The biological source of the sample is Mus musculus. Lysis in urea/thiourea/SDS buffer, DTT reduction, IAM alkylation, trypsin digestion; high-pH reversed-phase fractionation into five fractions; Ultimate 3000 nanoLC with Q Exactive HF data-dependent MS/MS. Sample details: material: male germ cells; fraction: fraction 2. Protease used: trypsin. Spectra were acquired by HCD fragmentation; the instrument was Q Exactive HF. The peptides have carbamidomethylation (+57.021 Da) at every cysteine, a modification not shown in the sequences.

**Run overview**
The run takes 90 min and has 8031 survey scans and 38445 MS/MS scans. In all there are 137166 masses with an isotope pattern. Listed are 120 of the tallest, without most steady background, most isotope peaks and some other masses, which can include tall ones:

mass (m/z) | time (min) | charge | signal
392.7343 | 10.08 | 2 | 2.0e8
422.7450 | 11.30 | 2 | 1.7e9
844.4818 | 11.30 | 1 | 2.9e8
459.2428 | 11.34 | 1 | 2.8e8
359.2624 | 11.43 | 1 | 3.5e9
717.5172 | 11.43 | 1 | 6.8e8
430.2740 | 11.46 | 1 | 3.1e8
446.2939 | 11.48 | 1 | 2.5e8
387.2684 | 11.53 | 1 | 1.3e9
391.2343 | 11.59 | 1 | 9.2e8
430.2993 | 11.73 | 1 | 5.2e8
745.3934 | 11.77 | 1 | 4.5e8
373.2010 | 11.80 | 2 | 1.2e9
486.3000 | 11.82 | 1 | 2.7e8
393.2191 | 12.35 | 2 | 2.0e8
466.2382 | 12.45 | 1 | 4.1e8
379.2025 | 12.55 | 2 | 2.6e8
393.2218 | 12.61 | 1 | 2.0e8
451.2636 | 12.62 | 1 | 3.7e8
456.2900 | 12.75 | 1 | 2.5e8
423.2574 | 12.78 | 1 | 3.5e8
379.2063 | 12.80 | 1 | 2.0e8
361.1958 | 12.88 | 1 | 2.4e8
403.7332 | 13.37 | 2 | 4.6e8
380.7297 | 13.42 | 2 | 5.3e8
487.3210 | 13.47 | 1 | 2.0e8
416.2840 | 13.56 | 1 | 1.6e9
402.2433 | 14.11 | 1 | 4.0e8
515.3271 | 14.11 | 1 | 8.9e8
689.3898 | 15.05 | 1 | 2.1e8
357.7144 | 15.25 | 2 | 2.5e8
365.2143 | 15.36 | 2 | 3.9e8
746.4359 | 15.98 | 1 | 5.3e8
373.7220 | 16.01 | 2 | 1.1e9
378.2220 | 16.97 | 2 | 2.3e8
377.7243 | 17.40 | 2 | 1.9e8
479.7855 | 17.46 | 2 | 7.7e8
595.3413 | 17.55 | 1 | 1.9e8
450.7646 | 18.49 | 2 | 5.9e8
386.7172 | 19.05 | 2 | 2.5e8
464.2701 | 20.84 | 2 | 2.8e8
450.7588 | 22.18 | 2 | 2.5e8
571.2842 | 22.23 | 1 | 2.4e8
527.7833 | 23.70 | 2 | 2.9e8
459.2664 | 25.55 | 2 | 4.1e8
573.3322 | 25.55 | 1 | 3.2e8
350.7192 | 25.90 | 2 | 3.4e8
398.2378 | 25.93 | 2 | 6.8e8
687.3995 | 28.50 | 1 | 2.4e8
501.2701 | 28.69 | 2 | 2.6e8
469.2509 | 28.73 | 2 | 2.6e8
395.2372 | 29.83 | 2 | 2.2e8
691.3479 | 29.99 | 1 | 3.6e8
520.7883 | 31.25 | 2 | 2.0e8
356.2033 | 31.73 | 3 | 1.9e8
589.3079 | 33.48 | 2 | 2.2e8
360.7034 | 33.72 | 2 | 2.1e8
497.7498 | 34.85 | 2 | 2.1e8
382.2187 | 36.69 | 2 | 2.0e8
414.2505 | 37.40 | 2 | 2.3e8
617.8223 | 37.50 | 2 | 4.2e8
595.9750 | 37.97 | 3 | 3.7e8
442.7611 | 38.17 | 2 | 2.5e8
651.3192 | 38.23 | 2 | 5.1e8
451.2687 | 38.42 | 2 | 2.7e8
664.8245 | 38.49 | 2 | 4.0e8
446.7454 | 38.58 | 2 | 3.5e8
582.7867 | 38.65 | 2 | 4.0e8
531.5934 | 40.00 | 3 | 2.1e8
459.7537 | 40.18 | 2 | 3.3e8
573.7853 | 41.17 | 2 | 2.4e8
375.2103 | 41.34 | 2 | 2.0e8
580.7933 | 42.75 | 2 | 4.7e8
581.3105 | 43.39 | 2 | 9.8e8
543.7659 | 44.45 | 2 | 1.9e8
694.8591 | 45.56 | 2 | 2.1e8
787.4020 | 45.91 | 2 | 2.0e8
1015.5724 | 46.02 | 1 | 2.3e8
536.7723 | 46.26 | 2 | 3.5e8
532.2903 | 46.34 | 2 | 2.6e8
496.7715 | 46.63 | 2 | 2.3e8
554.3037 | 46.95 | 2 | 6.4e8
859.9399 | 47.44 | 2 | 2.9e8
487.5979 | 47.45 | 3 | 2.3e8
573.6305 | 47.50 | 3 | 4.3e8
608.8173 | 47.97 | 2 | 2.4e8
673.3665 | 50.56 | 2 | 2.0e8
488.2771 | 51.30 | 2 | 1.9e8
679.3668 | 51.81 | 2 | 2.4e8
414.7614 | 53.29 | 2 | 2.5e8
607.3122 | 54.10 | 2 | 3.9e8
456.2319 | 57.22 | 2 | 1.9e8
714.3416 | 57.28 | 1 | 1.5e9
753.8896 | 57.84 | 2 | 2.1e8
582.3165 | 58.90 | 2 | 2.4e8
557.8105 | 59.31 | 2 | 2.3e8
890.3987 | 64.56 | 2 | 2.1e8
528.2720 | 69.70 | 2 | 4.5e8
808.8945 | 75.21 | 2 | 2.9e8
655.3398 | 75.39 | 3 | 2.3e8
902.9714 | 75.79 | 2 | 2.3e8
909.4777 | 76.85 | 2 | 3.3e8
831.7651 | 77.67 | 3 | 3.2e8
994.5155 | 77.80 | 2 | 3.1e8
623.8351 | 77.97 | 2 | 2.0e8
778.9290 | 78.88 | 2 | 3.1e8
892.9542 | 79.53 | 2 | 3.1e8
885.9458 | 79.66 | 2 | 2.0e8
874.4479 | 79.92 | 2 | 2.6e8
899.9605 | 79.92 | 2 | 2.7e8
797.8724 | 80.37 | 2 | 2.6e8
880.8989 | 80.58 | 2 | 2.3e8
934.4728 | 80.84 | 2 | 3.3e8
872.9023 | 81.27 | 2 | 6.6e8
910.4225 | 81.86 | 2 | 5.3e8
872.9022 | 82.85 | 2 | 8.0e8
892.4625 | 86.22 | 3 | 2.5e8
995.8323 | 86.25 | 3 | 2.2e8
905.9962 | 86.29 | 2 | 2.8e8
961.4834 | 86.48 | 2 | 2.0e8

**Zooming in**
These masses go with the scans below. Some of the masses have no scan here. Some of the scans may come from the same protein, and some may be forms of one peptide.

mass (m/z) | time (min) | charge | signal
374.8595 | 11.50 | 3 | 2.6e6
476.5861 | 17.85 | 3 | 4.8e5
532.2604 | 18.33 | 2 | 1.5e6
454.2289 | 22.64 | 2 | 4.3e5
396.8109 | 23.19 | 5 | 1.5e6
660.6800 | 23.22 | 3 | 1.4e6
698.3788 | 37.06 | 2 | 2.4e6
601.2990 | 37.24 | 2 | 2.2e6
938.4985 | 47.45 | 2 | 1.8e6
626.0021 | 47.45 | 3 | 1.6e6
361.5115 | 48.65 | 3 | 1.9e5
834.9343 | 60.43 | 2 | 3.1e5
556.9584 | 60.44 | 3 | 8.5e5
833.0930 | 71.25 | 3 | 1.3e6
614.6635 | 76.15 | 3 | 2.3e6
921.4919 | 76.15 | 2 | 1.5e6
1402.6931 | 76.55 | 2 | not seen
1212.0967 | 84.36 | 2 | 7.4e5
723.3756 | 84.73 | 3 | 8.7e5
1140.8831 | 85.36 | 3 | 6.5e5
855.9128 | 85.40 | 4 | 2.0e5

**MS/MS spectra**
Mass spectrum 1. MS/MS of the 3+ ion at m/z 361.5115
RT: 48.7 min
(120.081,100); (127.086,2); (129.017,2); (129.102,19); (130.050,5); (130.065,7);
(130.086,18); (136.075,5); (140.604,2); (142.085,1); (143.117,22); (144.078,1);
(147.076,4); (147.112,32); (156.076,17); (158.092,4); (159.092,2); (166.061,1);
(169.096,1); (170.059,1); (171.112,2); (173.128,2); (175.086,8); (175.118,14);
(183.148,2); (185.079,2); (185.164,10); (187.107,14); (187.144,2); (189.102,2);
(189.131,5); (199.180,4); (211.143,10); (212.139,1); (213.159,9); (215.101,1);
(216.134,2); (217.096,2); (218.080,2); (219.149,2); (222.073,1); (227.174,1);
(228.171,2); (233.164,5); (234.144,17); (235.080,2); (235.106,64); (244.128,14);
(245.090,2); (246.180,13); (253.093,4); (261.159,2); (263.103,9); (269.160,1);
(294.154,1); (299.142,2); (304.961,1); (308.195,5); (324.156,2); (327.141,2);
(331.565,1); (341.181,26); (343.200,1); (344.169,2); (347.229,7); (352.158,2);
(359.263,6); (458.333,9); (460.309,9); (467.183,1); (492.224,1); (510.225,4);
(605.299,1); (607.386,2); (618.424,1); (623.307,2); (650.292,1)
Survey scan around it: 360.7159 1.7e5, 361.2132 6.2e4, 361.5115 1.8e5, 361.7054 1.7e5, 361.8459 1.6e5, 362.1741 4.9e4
Annotation: none made
Match: not identified

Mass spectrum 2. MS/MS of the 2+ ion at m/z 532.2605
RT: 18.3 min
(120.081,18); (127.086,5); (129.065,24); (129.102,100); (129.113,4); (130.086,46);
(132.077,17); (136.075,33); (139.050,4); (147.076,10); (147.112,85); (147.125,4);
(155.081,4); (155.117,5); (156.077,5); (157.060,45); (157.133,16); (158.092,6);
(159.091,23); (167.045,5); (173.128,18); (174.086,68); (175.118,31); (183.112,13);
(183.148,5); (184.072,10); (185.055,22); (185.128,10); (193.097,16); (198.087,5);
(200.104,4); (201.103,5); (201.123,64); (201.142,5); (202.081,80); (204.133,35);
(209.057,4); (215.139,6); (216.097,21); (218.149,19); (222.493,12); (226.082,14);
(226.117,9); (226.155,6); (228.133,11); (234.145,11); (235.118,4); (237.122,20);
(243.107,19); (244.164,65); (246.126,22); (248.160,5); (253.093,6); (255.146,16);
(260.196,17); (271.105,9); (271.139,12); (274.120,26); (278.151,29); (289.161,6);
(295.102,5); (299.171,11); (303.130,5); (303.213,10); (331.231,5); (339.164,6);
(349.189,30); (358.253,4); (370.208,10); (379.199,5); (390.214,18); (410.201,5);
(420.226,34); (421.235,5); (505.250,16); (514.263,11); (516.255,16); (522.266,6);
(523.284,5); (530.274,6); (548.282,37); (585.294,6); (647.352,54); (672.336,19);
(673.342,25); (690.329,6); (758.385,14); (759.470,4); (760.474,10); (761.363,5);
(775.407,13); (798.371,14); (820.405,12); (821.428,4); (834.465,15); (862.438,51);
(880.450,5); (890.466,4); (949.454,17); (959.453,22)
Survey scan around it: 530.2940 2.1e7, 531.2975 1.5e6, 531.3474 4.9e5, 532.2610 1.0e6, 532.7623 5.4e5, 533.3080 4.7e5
Annotation:
129.102	y1-H2O
130.086	y1-NH3
147.112	y1
174.086	a2
184.072	b2-H2O
185.055	b2-NH3
202.081	b2
271.105	b3-H2O
271.139	int. QAA
274.120	int. AAM
278.151	y2
299.171	int. VQA
303.130	int. SSQ
349.189	y3
370.208	int. VQAA
420.226	y4
548.282	y5
647.352	y6
758.385	y7-NH3
775.407	y7
862.438	y8
Match: NSSQVQAAMK
Confidence in the match: 99%
Source protein: Mitochondrial import receptor subunit TOM70 (Tomm70, Q9CZW5)

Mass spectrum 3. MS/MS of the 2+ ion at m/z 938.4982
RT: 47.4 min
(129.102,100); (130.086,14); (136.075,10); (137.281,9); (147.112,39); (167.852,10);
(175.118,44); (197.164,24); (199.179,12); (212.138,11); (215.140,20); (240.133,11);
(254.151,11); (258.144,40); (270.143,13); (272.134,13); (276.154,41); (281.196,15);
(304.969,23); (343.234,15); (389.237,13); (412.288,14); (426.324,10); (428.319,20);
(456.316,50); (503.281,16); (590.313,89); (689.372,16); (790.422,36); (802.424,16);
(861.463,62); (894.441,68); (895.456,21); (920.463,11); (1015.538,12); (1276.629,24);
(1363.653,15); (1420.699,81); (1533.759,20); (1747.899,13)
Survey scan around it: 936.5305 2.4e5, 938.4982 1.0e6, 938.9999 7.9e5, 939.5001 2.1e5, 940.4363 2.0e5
Annotation:
129.102	y1-H2O
130.086	y1-NH3
147.112	y1
212.138	b2-H2O
215.140	int. TL
258.144	y2-H2O
276.154	y2
343.234	b3
389.237	y3
428.319	a4
456.316	b4
503.281	y4
590.313	y5
689.372	y6
790.422	y7
802.424	b8
861.463	y8
1015.538	b10
1276.629	y12
1363.653	y13
1420.699	y14
1533.759	y15
1747.899	y17
Match: KTLLGSSDNVATVSNIEK
Confidence in the match: 99%
Source protein: Soluble lamin-associated protein of 75 kDa (Fam169a, Q5XG69)

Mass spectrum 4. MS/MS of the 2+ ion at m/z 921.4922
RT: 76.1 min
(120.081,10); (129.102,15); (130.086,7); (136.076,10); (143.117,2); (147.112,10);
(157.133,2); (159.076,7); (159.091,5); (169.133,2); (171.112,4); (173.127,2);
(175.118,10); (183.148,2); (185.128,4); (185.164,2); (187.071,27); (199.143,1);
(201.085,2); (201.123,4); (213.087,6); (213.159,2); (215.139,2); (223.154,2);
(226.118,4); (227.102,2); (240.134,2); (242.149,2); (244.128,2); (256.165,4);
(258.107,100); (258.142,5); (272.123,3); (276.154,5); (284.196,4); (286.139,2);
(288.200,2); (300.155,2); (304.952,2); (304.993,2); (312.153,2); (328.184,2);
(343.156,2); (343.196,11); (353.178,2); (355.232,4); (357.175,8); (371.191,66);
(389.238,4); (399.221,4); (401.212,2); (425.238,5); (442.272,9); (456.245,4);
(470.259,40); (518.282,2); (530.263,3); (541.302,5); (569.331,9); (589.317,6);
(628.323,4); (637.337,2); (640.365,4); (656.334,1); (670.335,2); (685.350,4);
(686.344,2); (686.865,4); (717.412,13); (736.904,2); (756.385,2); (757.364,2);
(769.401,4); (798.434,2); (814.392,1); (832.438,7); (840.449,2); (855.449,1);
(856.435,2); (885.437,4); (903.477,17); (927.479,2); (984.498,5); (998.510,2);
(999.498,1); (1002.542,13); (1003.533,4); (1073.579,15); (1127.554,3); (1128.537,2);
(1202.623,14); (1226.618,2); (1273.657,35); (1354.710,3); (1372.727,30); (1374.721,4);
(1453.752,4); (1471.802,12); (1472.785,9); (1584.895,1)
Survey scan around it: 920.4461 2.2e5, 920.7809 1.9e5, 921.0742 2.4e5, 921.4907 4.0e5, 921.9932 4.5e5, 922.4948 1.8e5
Annotation:
129.102	y1-H2O
130.086	y1-NH3
143.117	int. VA-CO
147.112	y1
157.133	int. AL-CO
159.076	a2
171.112	int. VA
185.128	int. AL
185.164	int. LV-CO
187.071	b2
199.143	int. VV
201.085	int. AE
213.159	int. LV
242.149	int. AVA
244.128	int. DK
256.165	int. AAL
258.107	b3
258.142	y2-H2O
272.123	int. AEA
276.154	y2
284.196	int. ALV
286.139	int. VAD
300.155	int. VAE
343.196	a4
353.178	b4-H2O
355.232	int. AALV
357.175	int. AVAD
371.191	b4
389.238	y3
399.221	int. VVAE
470.259	b5
518.282	y4
569.331	b6
589.317	y5
628.323	y12-H2O^2
637.337	y12^2
640.365	b7
686.865	y13^2
717.412	y6
769.401	b8
832.438	y7
840.449	b9
903.477	y8
1002.542	y9
1073.579	y10
1202.623	y11
1273.657	y12
1354.710	y13-H2O
1372.727	y13
1453.752	b15
1471.802	y14
Match: DAALVVAEAVADKAELEK
Confidence in the match: 99%
Source protein: Ran GTPase-activating protein 1 (Rangap1, P46061)

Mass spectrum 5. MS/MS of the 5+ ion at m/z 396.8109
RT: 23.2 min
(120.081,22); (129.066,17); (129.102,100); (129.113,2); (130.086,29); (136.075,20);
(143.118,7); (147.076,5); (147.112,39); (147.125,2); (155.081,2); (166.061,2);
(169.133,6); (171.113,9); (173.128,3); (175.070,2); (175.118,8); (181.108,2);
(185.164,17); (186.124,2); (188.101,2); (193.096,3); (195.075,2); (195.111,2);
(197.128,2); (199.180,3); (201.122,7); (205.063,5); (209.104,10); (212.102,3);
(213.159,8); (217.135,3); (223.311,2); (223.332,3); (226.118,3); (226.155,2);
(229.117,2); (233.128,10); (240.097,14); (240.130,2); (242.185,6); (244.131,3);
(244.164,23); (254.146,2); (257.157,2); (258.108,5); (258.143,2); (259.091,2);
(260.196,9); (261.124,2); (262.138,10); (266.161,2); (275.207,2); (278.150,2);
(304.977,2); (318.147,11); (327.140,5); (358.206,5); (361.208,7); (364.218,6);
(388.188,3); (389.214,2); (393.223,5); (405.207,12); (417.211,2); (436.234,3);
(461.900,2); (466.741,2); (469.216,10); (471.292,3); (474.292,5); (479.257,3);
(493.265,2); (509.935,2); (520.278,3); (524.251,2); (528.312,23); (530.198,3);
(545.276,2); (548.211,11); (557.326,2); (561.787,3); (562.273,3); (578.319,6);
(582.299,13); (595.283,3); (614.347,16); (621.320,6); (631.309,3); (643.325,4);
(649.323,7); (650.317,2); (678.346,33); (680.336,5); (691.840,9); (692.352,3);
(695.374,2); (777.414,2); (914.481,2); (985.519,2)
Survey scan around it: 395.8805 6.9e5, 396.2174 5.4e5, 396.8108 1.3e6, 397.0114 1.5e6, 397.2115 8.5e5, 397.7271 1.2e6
Annotation:
129.102	y1-H2O
130.086	y1-NH3
136.075	Imm-Y
147.112	y1
201.122	a2
229.117	b2
242.185	y2-H2O
260.196	y2
389.214	y6^2
469.216	int. PYHA
493.265	y8^2
520.278	y4
561.787	y9^2
631.309	y5-H2O
643.325	y10^2
649.323	y5
691.840	y11^2
777.414	y6
914.481	y7
985.519	y8
Match: VEQLKPYHAHKEEMIK
Confidence in the match: 99%
Source protein: Cytokine-like nuclear factor N-PAC (Glyr1, Q922P9)

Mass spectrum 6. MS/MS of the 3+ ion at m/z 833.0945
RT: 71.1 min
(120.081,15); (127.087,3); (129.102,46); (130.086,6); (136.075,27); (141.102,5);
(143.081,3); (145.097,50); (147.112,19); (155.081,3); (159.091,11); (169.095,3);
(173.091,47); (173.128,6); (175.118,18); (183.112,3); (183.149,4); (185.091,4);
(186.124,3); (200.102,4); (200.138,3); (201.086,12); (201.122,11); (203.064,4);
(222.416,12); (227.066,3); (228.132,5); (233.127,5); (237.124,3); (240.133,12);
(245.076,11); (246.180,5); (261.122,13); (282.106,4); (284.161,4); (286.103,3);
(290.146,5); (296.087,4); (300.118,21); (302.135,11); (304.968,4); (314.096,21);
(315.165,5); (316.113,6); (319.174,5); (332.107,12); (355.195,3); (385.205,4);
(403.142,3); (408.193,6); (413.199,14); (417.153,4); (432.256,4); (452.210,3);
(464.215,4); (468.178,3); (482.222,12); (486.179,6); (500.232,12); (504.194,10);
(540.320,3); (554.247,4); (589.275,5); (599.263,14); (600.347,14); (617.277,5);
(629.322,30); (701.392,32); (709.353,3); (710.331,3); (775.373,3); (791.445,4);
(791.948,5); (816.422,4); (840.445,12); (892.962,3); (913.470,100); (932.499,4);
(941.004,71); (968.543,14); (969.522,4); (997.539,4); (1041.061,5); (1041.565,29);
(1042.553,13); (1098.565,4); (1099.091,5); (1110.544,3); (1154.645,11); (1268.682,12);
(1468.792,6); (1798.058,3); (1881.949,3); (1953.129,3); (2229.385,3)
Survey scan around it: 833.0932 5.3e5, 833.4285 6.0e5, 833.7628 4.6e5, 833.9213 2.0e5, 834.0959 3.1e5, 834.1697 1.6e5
Annotation:
141.102	int. PA-CO
145.097	a2
155.081	b2-H2O
169.095	int. PA
173.091	b2
173.128	int. SL-CO
175.118	y1
183.112	int. SL-H2O
185.091	int. PS
200.138	int. LN-CO
201.086	int. AE
201.122	int. SL
203.064	int. DS
227.066	int. ED-H2O
228.132	int. LN
245.076	int. ED
282.106	int. PSD-H2O
300.118	int. PSD
302.135	b3
314.096	int. EDS-H2O
315.165	int. SLN
316.113	int. AED
319.174	y3
332.107	int. EDS
385.205	int. SLPS
403.142	int. AEDS
413.199	int. DSLP
432.256	y4
482.222	int. PDTPA
486.179	b5-H2O
500.232	int. PSDLS
504.194	b5
599.263	b6-H2O
600.347	y6
617.277	b6
701.392	y7
791.445	y15^2
791.948	y15^2 M+1
816.422	y8
840.445	y16-NH3^2
913.470	y9
932.499	y18-NH3^2
941.004	y18^2
997.539	y19^2
1041.061	y20^2
1041.565	y10
1098.565	y21^2
1154.645	y11
1268.682	y12
1468.792	y14
Match: TAEDSLPSDLSLNLKPDTPALSGR
Confidence in the match: 99%
Source protein: Zinc finger FYVE domain-containing protein (Zfyve9, A2A8R0)

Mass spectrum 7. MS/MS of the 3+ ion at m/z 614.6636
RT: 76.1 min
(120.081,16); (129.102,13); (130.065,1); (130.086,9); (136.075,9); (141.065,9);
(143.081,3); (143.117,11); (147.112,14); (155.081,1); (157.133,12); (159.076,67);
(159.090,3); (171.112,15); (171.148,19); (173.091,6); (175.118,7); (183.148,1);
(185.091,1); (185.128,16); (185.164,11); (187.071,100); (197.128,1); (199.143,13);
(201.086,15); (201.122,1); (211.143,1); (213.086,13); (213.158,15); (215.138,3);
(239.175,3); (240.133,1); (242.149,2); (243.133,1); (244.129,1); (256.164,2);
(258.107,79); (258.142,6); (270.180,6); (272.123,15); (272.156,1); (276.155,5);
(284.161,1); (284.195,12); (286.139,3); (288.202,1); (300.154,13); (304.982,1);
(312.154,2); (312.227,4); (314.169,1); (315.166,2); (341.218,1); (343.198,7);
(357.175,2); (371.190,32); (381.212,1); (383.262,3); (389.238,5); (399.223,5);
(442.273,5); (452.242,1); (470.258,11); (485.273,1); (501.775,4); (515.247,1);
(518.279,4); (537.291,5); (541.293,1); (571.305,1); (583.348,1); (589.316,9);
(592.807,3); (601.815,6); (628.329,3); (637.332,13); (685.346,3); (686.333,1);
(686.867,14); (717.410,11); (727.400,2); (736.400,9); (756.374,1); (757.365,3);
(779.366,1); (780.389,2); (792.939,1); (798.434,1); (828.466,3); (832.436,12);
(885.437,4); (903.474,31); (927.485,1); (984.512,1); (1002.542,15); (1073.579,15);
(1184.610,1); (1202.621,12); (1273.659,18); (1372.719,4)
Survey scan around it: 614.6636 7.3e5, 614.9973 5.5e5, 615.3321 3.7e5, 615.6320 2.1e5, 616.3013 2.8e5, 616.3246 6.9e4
Same neutral mass as scan 4, at another charge and at about the same time. Recurring here: that scan's y8, y9, y10, y11, y12, y12^2, y13 and y13^2.
Annotation:
129.102	y1-H2O
130.086	y1-NH3
143.081	int. AA
143.117	int. VA-CO
147.112	y1
157.133	int. AL-CO
159.076	a2
171.112	int. VA
171.148	int. VV-CO
173.091	int. AE-CO
185.128	int. AL
185.164	int. LV-CO
187.071	b2
199.143	int. VV
201.086	int. AE
213.158	int. LV
215.138	int. EL-CO
242.149	int. AVA
243.133	int. EL
244.129	int. DK
256.164	int. AAL
258.107	b3
258.142	y2-H2O
270.180	int. VVA
272.123	int. AEA
276.155	y2
284.195	int. ALV
286.139	int. VAD
300.154	int. VAE
312.227	int. LVV
314.169	int. AEL
315.166	int. ADK
343.198	a4
357.175	int. AVAD
371.190	b4
383.262	int. ALVV
389.238	y3
399.223	int. VVAE
452.242	y8^2
470.258	b5
501.775	y9^2
518.279	y4
537.291	y10^2
571.305	y5-H2O
589.316	y5
592.807	y11-H2O^2
601.815	y11^2
628.329	y12-H2O^2
637.332	y12^2
686.867	y13^2
717.410	y6
727.400	y14-H2O^2
736.400	y14^2
792.939	y15^2
828.466	y16^2
832.436	y7
903.474	y8
1002.542	y9
1073.579	y10
1184.610	y11-H2O
1202.621	y11
1273.659	y12
1372.719	y13
Match: DAALVVAEAVADKAELEK
Confidence in the match: 99%
Source protein: Ran GTPase-activating protein 1 (Rangap1, P46061)

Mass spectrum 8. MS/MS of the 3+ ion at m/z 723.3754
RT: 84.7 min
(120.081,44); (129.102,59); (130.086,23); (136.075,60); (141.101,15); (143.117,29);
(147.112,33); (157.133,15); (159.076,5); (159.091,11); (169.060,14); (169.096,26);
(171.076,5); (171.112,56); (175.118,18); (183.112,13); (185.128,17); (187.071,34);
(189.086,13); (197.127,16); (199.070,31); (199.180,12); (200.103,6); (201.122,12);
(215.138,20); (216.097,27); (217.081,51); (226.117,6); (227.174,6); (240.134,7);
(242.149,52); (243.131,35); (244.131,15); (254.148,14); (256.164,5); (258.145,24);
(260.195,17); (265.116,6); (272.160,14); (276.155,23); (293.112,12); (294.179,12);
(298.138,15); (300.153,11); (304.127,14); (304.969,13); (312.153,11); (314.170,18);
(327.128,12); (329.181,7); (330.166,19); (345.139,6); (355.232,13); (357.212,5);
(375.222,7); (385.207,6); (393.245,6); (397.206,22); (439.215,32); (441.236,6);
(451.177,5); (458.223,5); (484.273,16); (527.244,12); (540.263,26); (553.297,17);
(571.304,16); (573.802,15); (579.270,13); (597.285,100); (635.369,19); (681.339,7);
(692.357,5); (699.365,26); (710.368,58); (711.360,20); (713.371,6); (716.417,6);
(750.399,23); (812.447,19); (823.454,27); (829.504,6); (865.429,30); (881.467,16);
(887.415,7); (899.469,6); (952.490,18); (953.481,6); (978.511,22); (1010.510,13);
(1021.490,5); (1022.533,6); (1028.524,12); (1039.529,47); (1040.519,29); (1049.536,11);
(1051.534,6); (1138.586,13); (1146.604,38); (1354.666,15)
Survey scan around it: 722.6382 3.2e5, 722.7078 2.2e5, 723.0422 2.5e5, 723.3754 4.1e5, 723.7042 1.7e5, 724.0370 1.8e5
Annotation:
129.102	y1-H2O
130.086	y1-NH3
136.075	Imm-Y
143.117	a2
147.112	y1
157.133	int. AL-CO
159.076	int. GT
171.112	b2
183.112	int. IS-H2O
185.128	int. AL
189.086	int. ES-CO
199.070	int. ES-H2O
199.180	int. LL-CO
201.122	int. IS
215.138	int. LE-CO
216.097	int. SQ
217.081	int. ES
227.174	int. LL
242.149	b3
243.131	int. LE
254.148	int. LGT-H2O
256.164	int. AAL
258.145	y2-H2O
265.116	int. TY
272.160	int. LGT
276.155	y2
293.112	int. YE
312.153	int. LES-H2O
314.170	int. ALE
327.128	int. ESQ-H2O
329.181	int. SQI
330.166	int. LES
345.139	int. ESQ
355.232	b4
385.207	int. AALE
439.215	y3
451.177	int. GTYE
458.223	int. LESQ
484.273	b5
540.263	y4
553.297	b6-H2O
571.304	b6
579.270	y5-H2O
597.285	y5
692.357	y6-H2O
699.365	b7
710.368	y6
812.447	b8
823.454	y7
881.467	b9-H2O
899.469	b9
952.490	y8
1010.510	b10-H2O
1028.524	b10
1039.529	y9
1138.586	y10
1354.666	y12
Match: VAALESQISEVSELLGTYEK at M+2
Confidence in the match: 99%
Source protein: GRIP and coiled-coil domain-containing protein 1 (Gcc1, Q9D4H2)

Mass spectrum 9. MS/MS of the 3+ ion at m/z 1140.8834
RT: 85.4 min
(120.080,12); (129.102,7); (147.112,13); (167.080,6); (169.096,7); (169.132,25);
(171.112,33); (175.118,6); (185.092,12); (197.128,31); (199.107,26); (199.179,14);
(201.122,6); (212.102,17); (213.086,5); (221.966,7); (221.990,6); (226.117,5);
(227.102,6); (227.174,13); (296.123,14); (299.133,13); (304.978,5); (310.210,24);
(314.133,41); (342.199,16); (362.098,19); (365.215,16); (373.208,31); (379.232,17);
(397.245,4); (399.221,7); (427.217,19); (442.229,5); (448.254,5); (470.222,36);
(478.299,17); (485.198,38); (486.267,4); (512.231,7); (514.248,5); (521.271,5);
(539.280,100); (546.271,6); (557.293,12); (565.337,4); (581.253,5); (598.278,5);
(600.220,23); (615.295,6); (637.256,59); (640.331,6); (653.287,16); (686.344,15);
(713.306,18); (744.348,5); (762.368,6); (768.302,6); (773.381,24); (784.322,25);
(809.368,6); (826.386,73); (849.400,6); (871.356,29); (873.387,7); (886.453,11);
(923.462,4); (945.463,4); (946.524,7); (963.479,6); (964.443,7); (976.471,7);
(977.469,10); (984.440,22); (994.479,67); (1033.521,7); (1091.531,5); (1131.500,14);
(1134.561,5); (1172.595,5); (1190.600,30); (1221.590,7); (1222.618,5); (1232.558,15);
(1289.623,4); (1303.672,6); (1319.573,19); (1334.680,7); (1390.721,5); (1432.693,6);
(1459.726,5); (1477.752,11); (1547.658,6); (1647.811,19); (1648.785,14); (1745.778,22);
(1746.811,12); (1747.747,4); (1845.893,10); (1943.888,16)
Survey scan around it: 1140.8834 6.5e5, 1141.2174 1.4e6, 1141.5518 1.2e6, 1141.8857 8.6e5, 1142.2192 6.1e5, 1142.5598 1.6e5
Annotation:
120.080	Imm-F
129.102	y1-H2O
147.112	y1
167.080	int. SP-H2O
169.096	int. PA
169.132	int. PV-CO
171.112	int. PT-CO
185.092	int. SP
197.128	int. PV
199.107	int. PT
199.179	a2
201.122	int. LS
212.102	int. PN
213.086	int. DP
227.102	int. EP
227.174	b2
296.123	int. PTD-H2O
299.133	int. PNS
310.210	int. PVL
314.133	int. PTD
342.199	b3
365.215	int. PAPV
373.208	y3
397.245	int. PVLS
427.217	int. PTDL
442.229	y4-H3PO4
478.299	int. PAPVL
485.198	int. PNSGE
512.231	int. PTPTD
514.248	int. PTDLS
539.280	y5-H3PO4
615.295	int. PTDLST
637.256	y5
640.331	b6
686.344	y6-H3PO4
773.381	y7-H3PO4
784.322	y6
809.368	b8-NH3
826.386	b8
871.356	y7
886.453	y8-H3PO4
923.462	b9
976.471	b10-H2O
977.469	b10-NH3
984.440	y8
994.479	b10
1033.521	y9-H3PO4
1091.531	b11
1131.500	y9
1134.561	y10-H3PO4
1172.595	b12-H2O
1190.600	b12
1232.558	y10
1289.623	y24-NH3^2
1303.672	b13
1319.573	y11
1334.680	y12-H3PO4
1390.721	b14
1432.693	y12
1459.726	b15-H2O
1477.752	b15
1647.811	y15-H3PO4
1745.778	y15
1845.893	y17-H3PO4
1943.888	y17
Match: ILDPNSGEPAPVLSSPTPTDLSTFLSFPS[Phospho]PEK
Confidence in the match: 99%
Source protein: Ran GTPase-activating protein 1 (Rangap1, P46061)

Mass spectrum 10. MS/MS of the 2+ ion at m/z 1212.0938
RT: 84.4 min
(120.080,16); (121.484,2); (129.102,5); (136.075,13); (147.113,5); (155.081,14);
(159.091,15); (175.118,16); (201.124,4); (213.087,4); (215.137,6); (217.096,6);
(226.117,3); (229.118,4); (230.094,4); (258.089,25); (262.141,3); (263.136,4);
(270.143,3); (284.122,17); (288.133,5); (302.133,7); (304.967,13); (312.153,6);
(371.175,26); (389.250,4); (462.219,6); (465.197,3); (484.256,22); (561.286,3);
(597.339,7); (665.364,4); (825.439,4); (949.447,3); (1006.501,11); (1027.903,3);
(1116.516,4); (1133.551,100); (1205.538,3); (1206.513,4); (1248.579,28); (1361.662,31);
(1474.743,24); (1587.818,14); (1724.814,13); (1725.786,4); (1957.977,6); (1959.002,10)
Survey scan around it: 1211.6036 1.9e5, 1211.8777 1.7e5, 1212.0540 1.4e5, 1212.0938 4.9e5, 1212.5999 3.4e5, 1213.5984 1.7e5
Annotation: none made
Match: no confident match

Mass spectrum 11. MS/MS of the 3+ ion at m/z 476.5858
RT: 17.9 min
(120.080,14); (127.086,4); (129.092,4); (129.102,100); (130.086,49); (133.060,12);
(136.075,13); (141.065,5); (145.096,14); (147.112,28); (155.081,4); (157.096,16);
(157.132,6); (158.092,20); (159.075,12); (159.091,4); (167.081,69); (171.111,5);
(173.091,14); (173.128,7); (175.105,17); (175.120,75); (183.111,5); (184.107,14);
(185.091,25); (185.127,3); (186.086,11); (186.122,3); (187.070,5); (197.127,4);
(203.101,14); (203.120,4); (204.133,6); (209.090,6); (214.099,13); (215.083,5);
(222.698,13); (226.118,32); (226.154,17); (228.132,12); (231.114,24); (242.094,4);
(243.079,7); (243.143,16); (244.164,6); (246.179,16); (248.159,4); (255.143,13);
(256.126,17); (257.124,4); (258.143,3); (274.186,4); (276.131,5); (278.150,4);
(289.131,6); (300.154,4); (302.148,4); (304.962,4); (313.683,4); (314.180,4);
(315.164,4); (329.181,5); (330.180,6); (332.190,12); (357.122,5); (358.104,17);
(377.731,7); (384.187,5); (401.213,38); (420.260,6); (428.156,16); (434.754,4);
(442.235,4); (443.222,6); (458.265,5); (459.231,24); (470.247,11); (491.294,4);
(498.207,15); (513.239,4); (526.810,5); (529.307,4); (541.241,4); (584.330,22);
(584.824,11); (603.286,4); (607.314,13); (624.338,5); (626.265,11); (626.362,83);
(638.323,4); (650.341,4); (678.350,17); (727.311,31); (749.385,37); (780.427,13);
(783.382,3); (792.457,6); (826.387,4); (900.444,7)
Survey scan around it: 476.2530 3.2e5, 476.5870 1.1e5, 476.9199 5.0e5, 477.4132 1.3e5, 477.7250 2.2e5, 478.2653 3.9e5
Annotation:
158.092	y1-NH3
175.120	y1
242.094	b2-H2O
243.079	b2-NH3
300.154	int. DAL
313.683	y5^2
357.122	b3-H2O
358.104	b3-NH3
377.731	y6^2
384.187	y3-NH3
401.213	y3
428.156	b4-H2O
434.754	y7^2
470.247	p-H2O^3
491.294	y8^2
526.810	y9^2
529.307	y4
541.241	b5-H2O
584.330	y10^2
626.362	y5
783.382	b7-H2O
Match: QMDALNKPKPER at M+1
Confidence in the match: 99%
Source protein: Zinc finger FYVE domain-containing protein (Zfyve9, A2A8R0)

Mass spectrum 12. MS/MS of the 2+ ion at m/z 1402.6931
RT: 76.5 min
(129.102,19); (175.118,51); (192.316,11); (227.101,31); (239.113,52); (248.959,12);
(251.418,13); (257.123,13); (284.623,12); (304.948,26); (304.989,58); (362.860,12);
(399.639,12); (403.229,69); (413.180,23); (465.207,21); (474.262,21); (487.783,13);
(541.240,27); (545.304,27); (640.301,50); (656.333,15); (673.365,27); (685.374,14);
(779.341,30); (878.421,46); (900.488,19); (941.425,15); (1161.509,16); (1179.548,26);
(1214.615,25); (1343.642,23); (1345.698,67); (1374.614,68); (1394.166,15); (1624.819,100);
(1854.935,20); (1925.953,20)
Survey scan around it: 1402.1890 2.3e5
Annotation:
129.102	y1-H2O
227.101	int. PE
239.113	b2
257.123	int. GAQ
403.229	y4
413.180	int. PEW
465.207	b4
474.262	y5
541.240	int. PEWQ
545.304	y6
656.333	y7-NH3
673.365	y7
779.341	b6
878.421	b7
900.488	y9
1179.548	b10
1214.615	y11
1624.819	y15
1854.935	y17
1925.953	y18
Match: THPEWQVATEPIAEWQNIQAAGAQK at M+1
Confidence in the match: 99%
Source protein: Deoxyguanosine kinase, mitochondrial (Dguok, Q9QX60)

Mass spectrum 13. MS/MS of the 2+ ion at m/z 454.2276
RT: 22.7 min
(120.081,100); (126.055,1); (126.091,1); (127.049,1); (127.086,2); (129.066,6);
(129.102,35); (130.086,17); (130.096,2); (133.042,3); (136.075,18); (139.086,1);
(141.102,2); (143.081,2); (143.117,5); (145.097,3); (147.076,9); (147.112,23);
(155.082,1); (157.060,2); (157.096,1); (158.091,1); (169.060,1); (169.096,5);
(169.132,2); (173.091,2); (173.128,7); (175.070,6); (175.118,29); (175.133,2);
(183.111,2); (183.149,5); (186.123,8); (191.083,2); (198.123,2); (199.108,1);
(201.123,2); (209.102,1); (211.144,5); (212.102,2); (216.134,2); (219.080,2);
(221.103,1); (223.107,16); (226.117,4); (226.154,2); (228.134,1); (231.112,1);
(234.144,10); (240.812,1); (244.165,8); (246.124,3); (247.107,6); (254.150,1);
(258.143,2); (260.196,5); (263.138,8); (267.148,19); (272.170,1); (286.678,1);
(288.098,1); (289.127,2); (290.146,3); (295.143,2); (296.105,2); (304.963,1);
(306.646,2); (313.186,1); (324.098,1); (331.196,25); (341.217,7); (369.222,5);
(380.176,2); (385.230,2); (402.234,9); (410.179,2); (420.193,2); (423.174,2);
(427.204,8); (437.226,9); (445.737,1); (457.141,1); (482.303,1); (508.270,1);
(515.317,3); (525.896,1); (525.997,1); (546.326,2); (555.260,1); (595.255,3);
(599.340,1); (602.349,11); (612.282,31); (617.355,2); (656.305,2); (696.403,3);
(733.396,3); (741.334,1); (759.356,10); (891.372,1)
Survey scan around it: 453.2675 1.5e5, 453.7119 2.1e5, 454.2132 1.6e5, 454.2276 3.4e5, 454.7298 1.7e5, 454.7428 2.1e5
Annotation:
129.102	y1-H2O
130.086	y1-NH3
147.076	a2
147.112	y1
157.060	b2-H2O
175.070	b2
216.134	y2-H2O
234.144	y2
288.098	b3-H2O
313.186	y3-H2O
331.196	y3
402.234	y4
515.317	y5
602.349	y6
656.305	b7-H2O
733.396	y7
Match: SSMSIAPSK
Confidence in the match: 99%
Source protein: Ubiquitin carboxyl-terminal hydrolase 54 (Usp54, Q8BL06)
Likely also present: FFGQHDR, charge 2, m/z 453.71; its peaks: y1 175.118, y2 290.146, b2 295.143, y3 427.204, y4 555.260, y5 612.282, y6 759.356

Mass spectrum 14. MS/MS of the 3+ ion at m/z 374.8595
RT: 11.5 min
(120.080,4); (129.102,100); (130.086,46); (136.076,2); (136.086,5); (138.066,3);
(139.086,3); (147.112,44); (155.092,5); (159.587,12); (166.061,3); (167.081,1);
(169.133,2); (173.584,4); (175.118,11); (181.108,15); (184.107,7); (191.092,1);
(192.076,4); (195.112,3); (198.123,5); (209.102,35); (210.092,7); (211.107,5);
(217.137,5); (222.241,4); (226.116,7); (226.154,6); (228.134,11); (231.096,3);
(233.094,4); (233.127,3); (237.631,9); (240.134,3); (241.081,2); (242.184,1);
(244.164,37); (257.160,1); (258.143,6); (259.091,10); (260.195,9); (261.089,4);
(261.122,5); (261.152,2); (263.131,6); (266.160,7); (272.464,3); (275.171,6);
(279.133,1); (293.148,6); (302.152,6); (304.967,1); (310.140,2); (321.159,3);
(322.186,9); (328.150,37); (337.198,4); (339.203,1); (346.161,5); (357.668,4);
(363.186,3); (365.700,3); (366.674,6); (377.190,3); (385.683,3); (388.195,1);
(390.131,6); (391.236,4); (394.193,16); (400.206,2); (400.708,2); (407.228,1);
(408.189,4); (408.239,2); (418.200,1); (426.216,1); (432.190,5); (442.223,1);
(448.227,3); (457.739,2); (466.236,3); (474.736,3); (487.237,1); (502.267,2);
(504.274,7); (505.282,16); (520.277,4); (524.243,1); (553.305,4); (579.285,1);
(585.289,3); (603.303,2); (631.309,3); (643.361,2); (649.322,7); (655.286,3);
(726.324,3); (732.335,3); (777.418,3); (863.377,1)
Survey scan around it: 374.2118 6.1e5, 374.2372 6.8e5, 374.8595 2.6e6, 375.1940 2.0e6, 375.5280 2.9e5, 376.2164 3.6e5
Compared with scan 5, this peptide measures about 857.46 Da lighter. The peaks in common include that scan's y1, y2, y4, y5 and y6.
Annotation:
129.102	y1-H2O
130.086	y1-NH3
147.112	y1
173.584	b3^2
181.108	a2
191.092	b2-H2O
209.102	b2
237.631	b4^2
242.184	y2-H2O
260.195	y2
293.148	b5-H2O^2
302.152	b5^2
328.150	b3-H2O
337.198	int. AHK
346.161	b3
357.668	b6-H2O^2
366.674	b6^2
390.131	int. EEM
391.236	y3
432.190	b7^2
457.739	y7^2
466.236	int. AHKE
502.267	y4-H2O
520.277	y4
524.243	int. HKEE
585.289	b5-H2O
603.303	b5
631.309	y5-H2O
649.322	y5
732.335	b6
777.418	y6
863.377	b7
Match: HAHKEEMIK
Confidence in the match: 99%
Source protein: Cytokine-like nuclear factor N-PAC (Glyr1, Q922P9)

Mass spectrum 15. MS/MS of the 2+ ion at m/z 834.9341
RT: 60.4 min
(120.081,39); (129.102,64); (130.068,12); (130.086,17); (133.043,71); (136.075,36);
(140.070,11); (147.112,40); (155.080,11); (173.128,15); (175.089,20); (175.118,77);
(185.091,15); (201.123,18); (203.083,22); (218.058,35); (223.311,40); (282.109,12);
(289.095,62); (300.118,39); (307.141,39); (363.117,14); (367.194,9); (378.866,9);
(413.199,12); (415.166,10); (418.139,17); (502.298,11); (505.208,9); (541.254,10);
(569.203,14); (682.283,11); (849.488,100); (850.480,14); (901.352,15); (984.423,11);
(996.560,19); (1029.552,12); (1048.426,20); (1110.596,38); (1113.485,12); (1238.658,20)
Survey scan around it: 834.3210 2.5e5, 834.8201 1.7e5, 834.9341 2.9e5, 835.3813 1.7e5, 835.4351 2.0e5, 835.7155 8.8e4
Annotation:
120.081	Imm-F
175.118	y1
300.118	b3-H2O
413.199	b4-H2O
502.298	y4
541.254	b5-H2O
849.488	y7
996.560	y8
1110.596	y9
1238.658	y10
Match: ETSIQNFPHIEVVR
Confidence in the match: 90%
Source protein: DNA endonuclease RBBP8 (Rbbp8, Q80YR6)

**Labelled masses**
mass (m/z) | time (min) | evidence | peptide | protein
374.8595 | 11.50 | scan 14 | HAHKEEMIK | Glyr1
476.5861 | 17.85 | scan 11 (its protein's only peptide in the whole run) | QMDALNKPKPER at M+1 | Zfyve9 (rests on one peptide)
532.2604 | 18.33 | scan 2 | NSSQVQAAMK | Tomm70
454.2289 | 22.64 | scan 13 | SSMSIAPSK | Usp54
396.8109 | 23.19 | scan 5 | VEQLKPYHAHKEEMIK | Glyr1
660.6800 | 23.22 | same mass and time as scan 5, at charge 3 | VEQLKPYHAHKEEMIK | Glyr1
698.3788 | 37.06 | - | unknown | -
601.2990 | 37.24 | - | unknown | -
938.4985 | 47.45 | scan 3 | KTLLGSSDNVATVSNIEK | Fam169a
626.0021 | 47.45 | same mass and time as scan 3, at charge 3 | KTLLGSSDNVATVSNIEK | Fam169a
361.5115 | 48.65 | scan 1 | unknown | -
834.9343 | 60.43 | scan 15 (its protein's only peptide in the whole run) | ETSIQNFPHIEVVR | Rbbp8 (rests on one peptide)
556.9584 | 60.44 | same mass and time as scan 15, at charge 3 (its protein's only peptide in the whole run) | ETSIQNFPHIEVVR | Rbbp8 (rests on one peptide)
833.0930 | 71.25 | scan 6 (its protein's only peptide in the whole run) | TAEDSLPSDLSLNLKPDTPALSGR | Zfyve9 (rests on one peptide)
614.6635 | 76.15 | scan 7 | DAALVVAEAVADKAELEK | Rangap1
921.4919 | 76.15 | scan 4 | DAALVVAEAVADKAELEK | Rangap1
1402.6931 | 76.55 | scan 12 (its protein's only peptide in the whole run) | THPEWQVATEPIAEWQNIQAAGAQK at M+1 | Dguok (rests on one peptide)
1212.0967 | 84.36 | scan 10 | unknown | -
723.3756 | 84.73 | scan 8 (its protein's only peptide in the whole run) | VAALESQISEVSELLGTYEK at M+2 | Gcc1 (rests on one peptide)
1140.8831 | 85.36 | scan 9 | ILDPNSGEPAPVLSSPTPTDLSTFLSFPS[Phospho]PEK | Rangap1
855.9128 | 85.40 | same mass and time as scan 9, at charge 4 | ILDPNSGEPAPVLSSPTPTDLSTFLSFPS[Phospho]PEK | Rangap1

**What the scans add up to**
- Scans 4, 7 and 9: 2 peptides of Ran GTPase-activating protein 1 (Rangap1, P46061). These scans cover residues 308-325 and 416-447 of its 589 residues.
- Scans 5 and 14: 2 peptides of Cytokine-like nuclear factor N-PAC (Glyr1, Q922P9). These scans cover residues 57-72 of its 546 residues.
- Scans 6 and 11: 2 peptides of Zinc finger FYVE domain-containing protein (Zfyve9, A2A8R0). These scans cover residues 211-222 and 324-347 of its 1397 residues.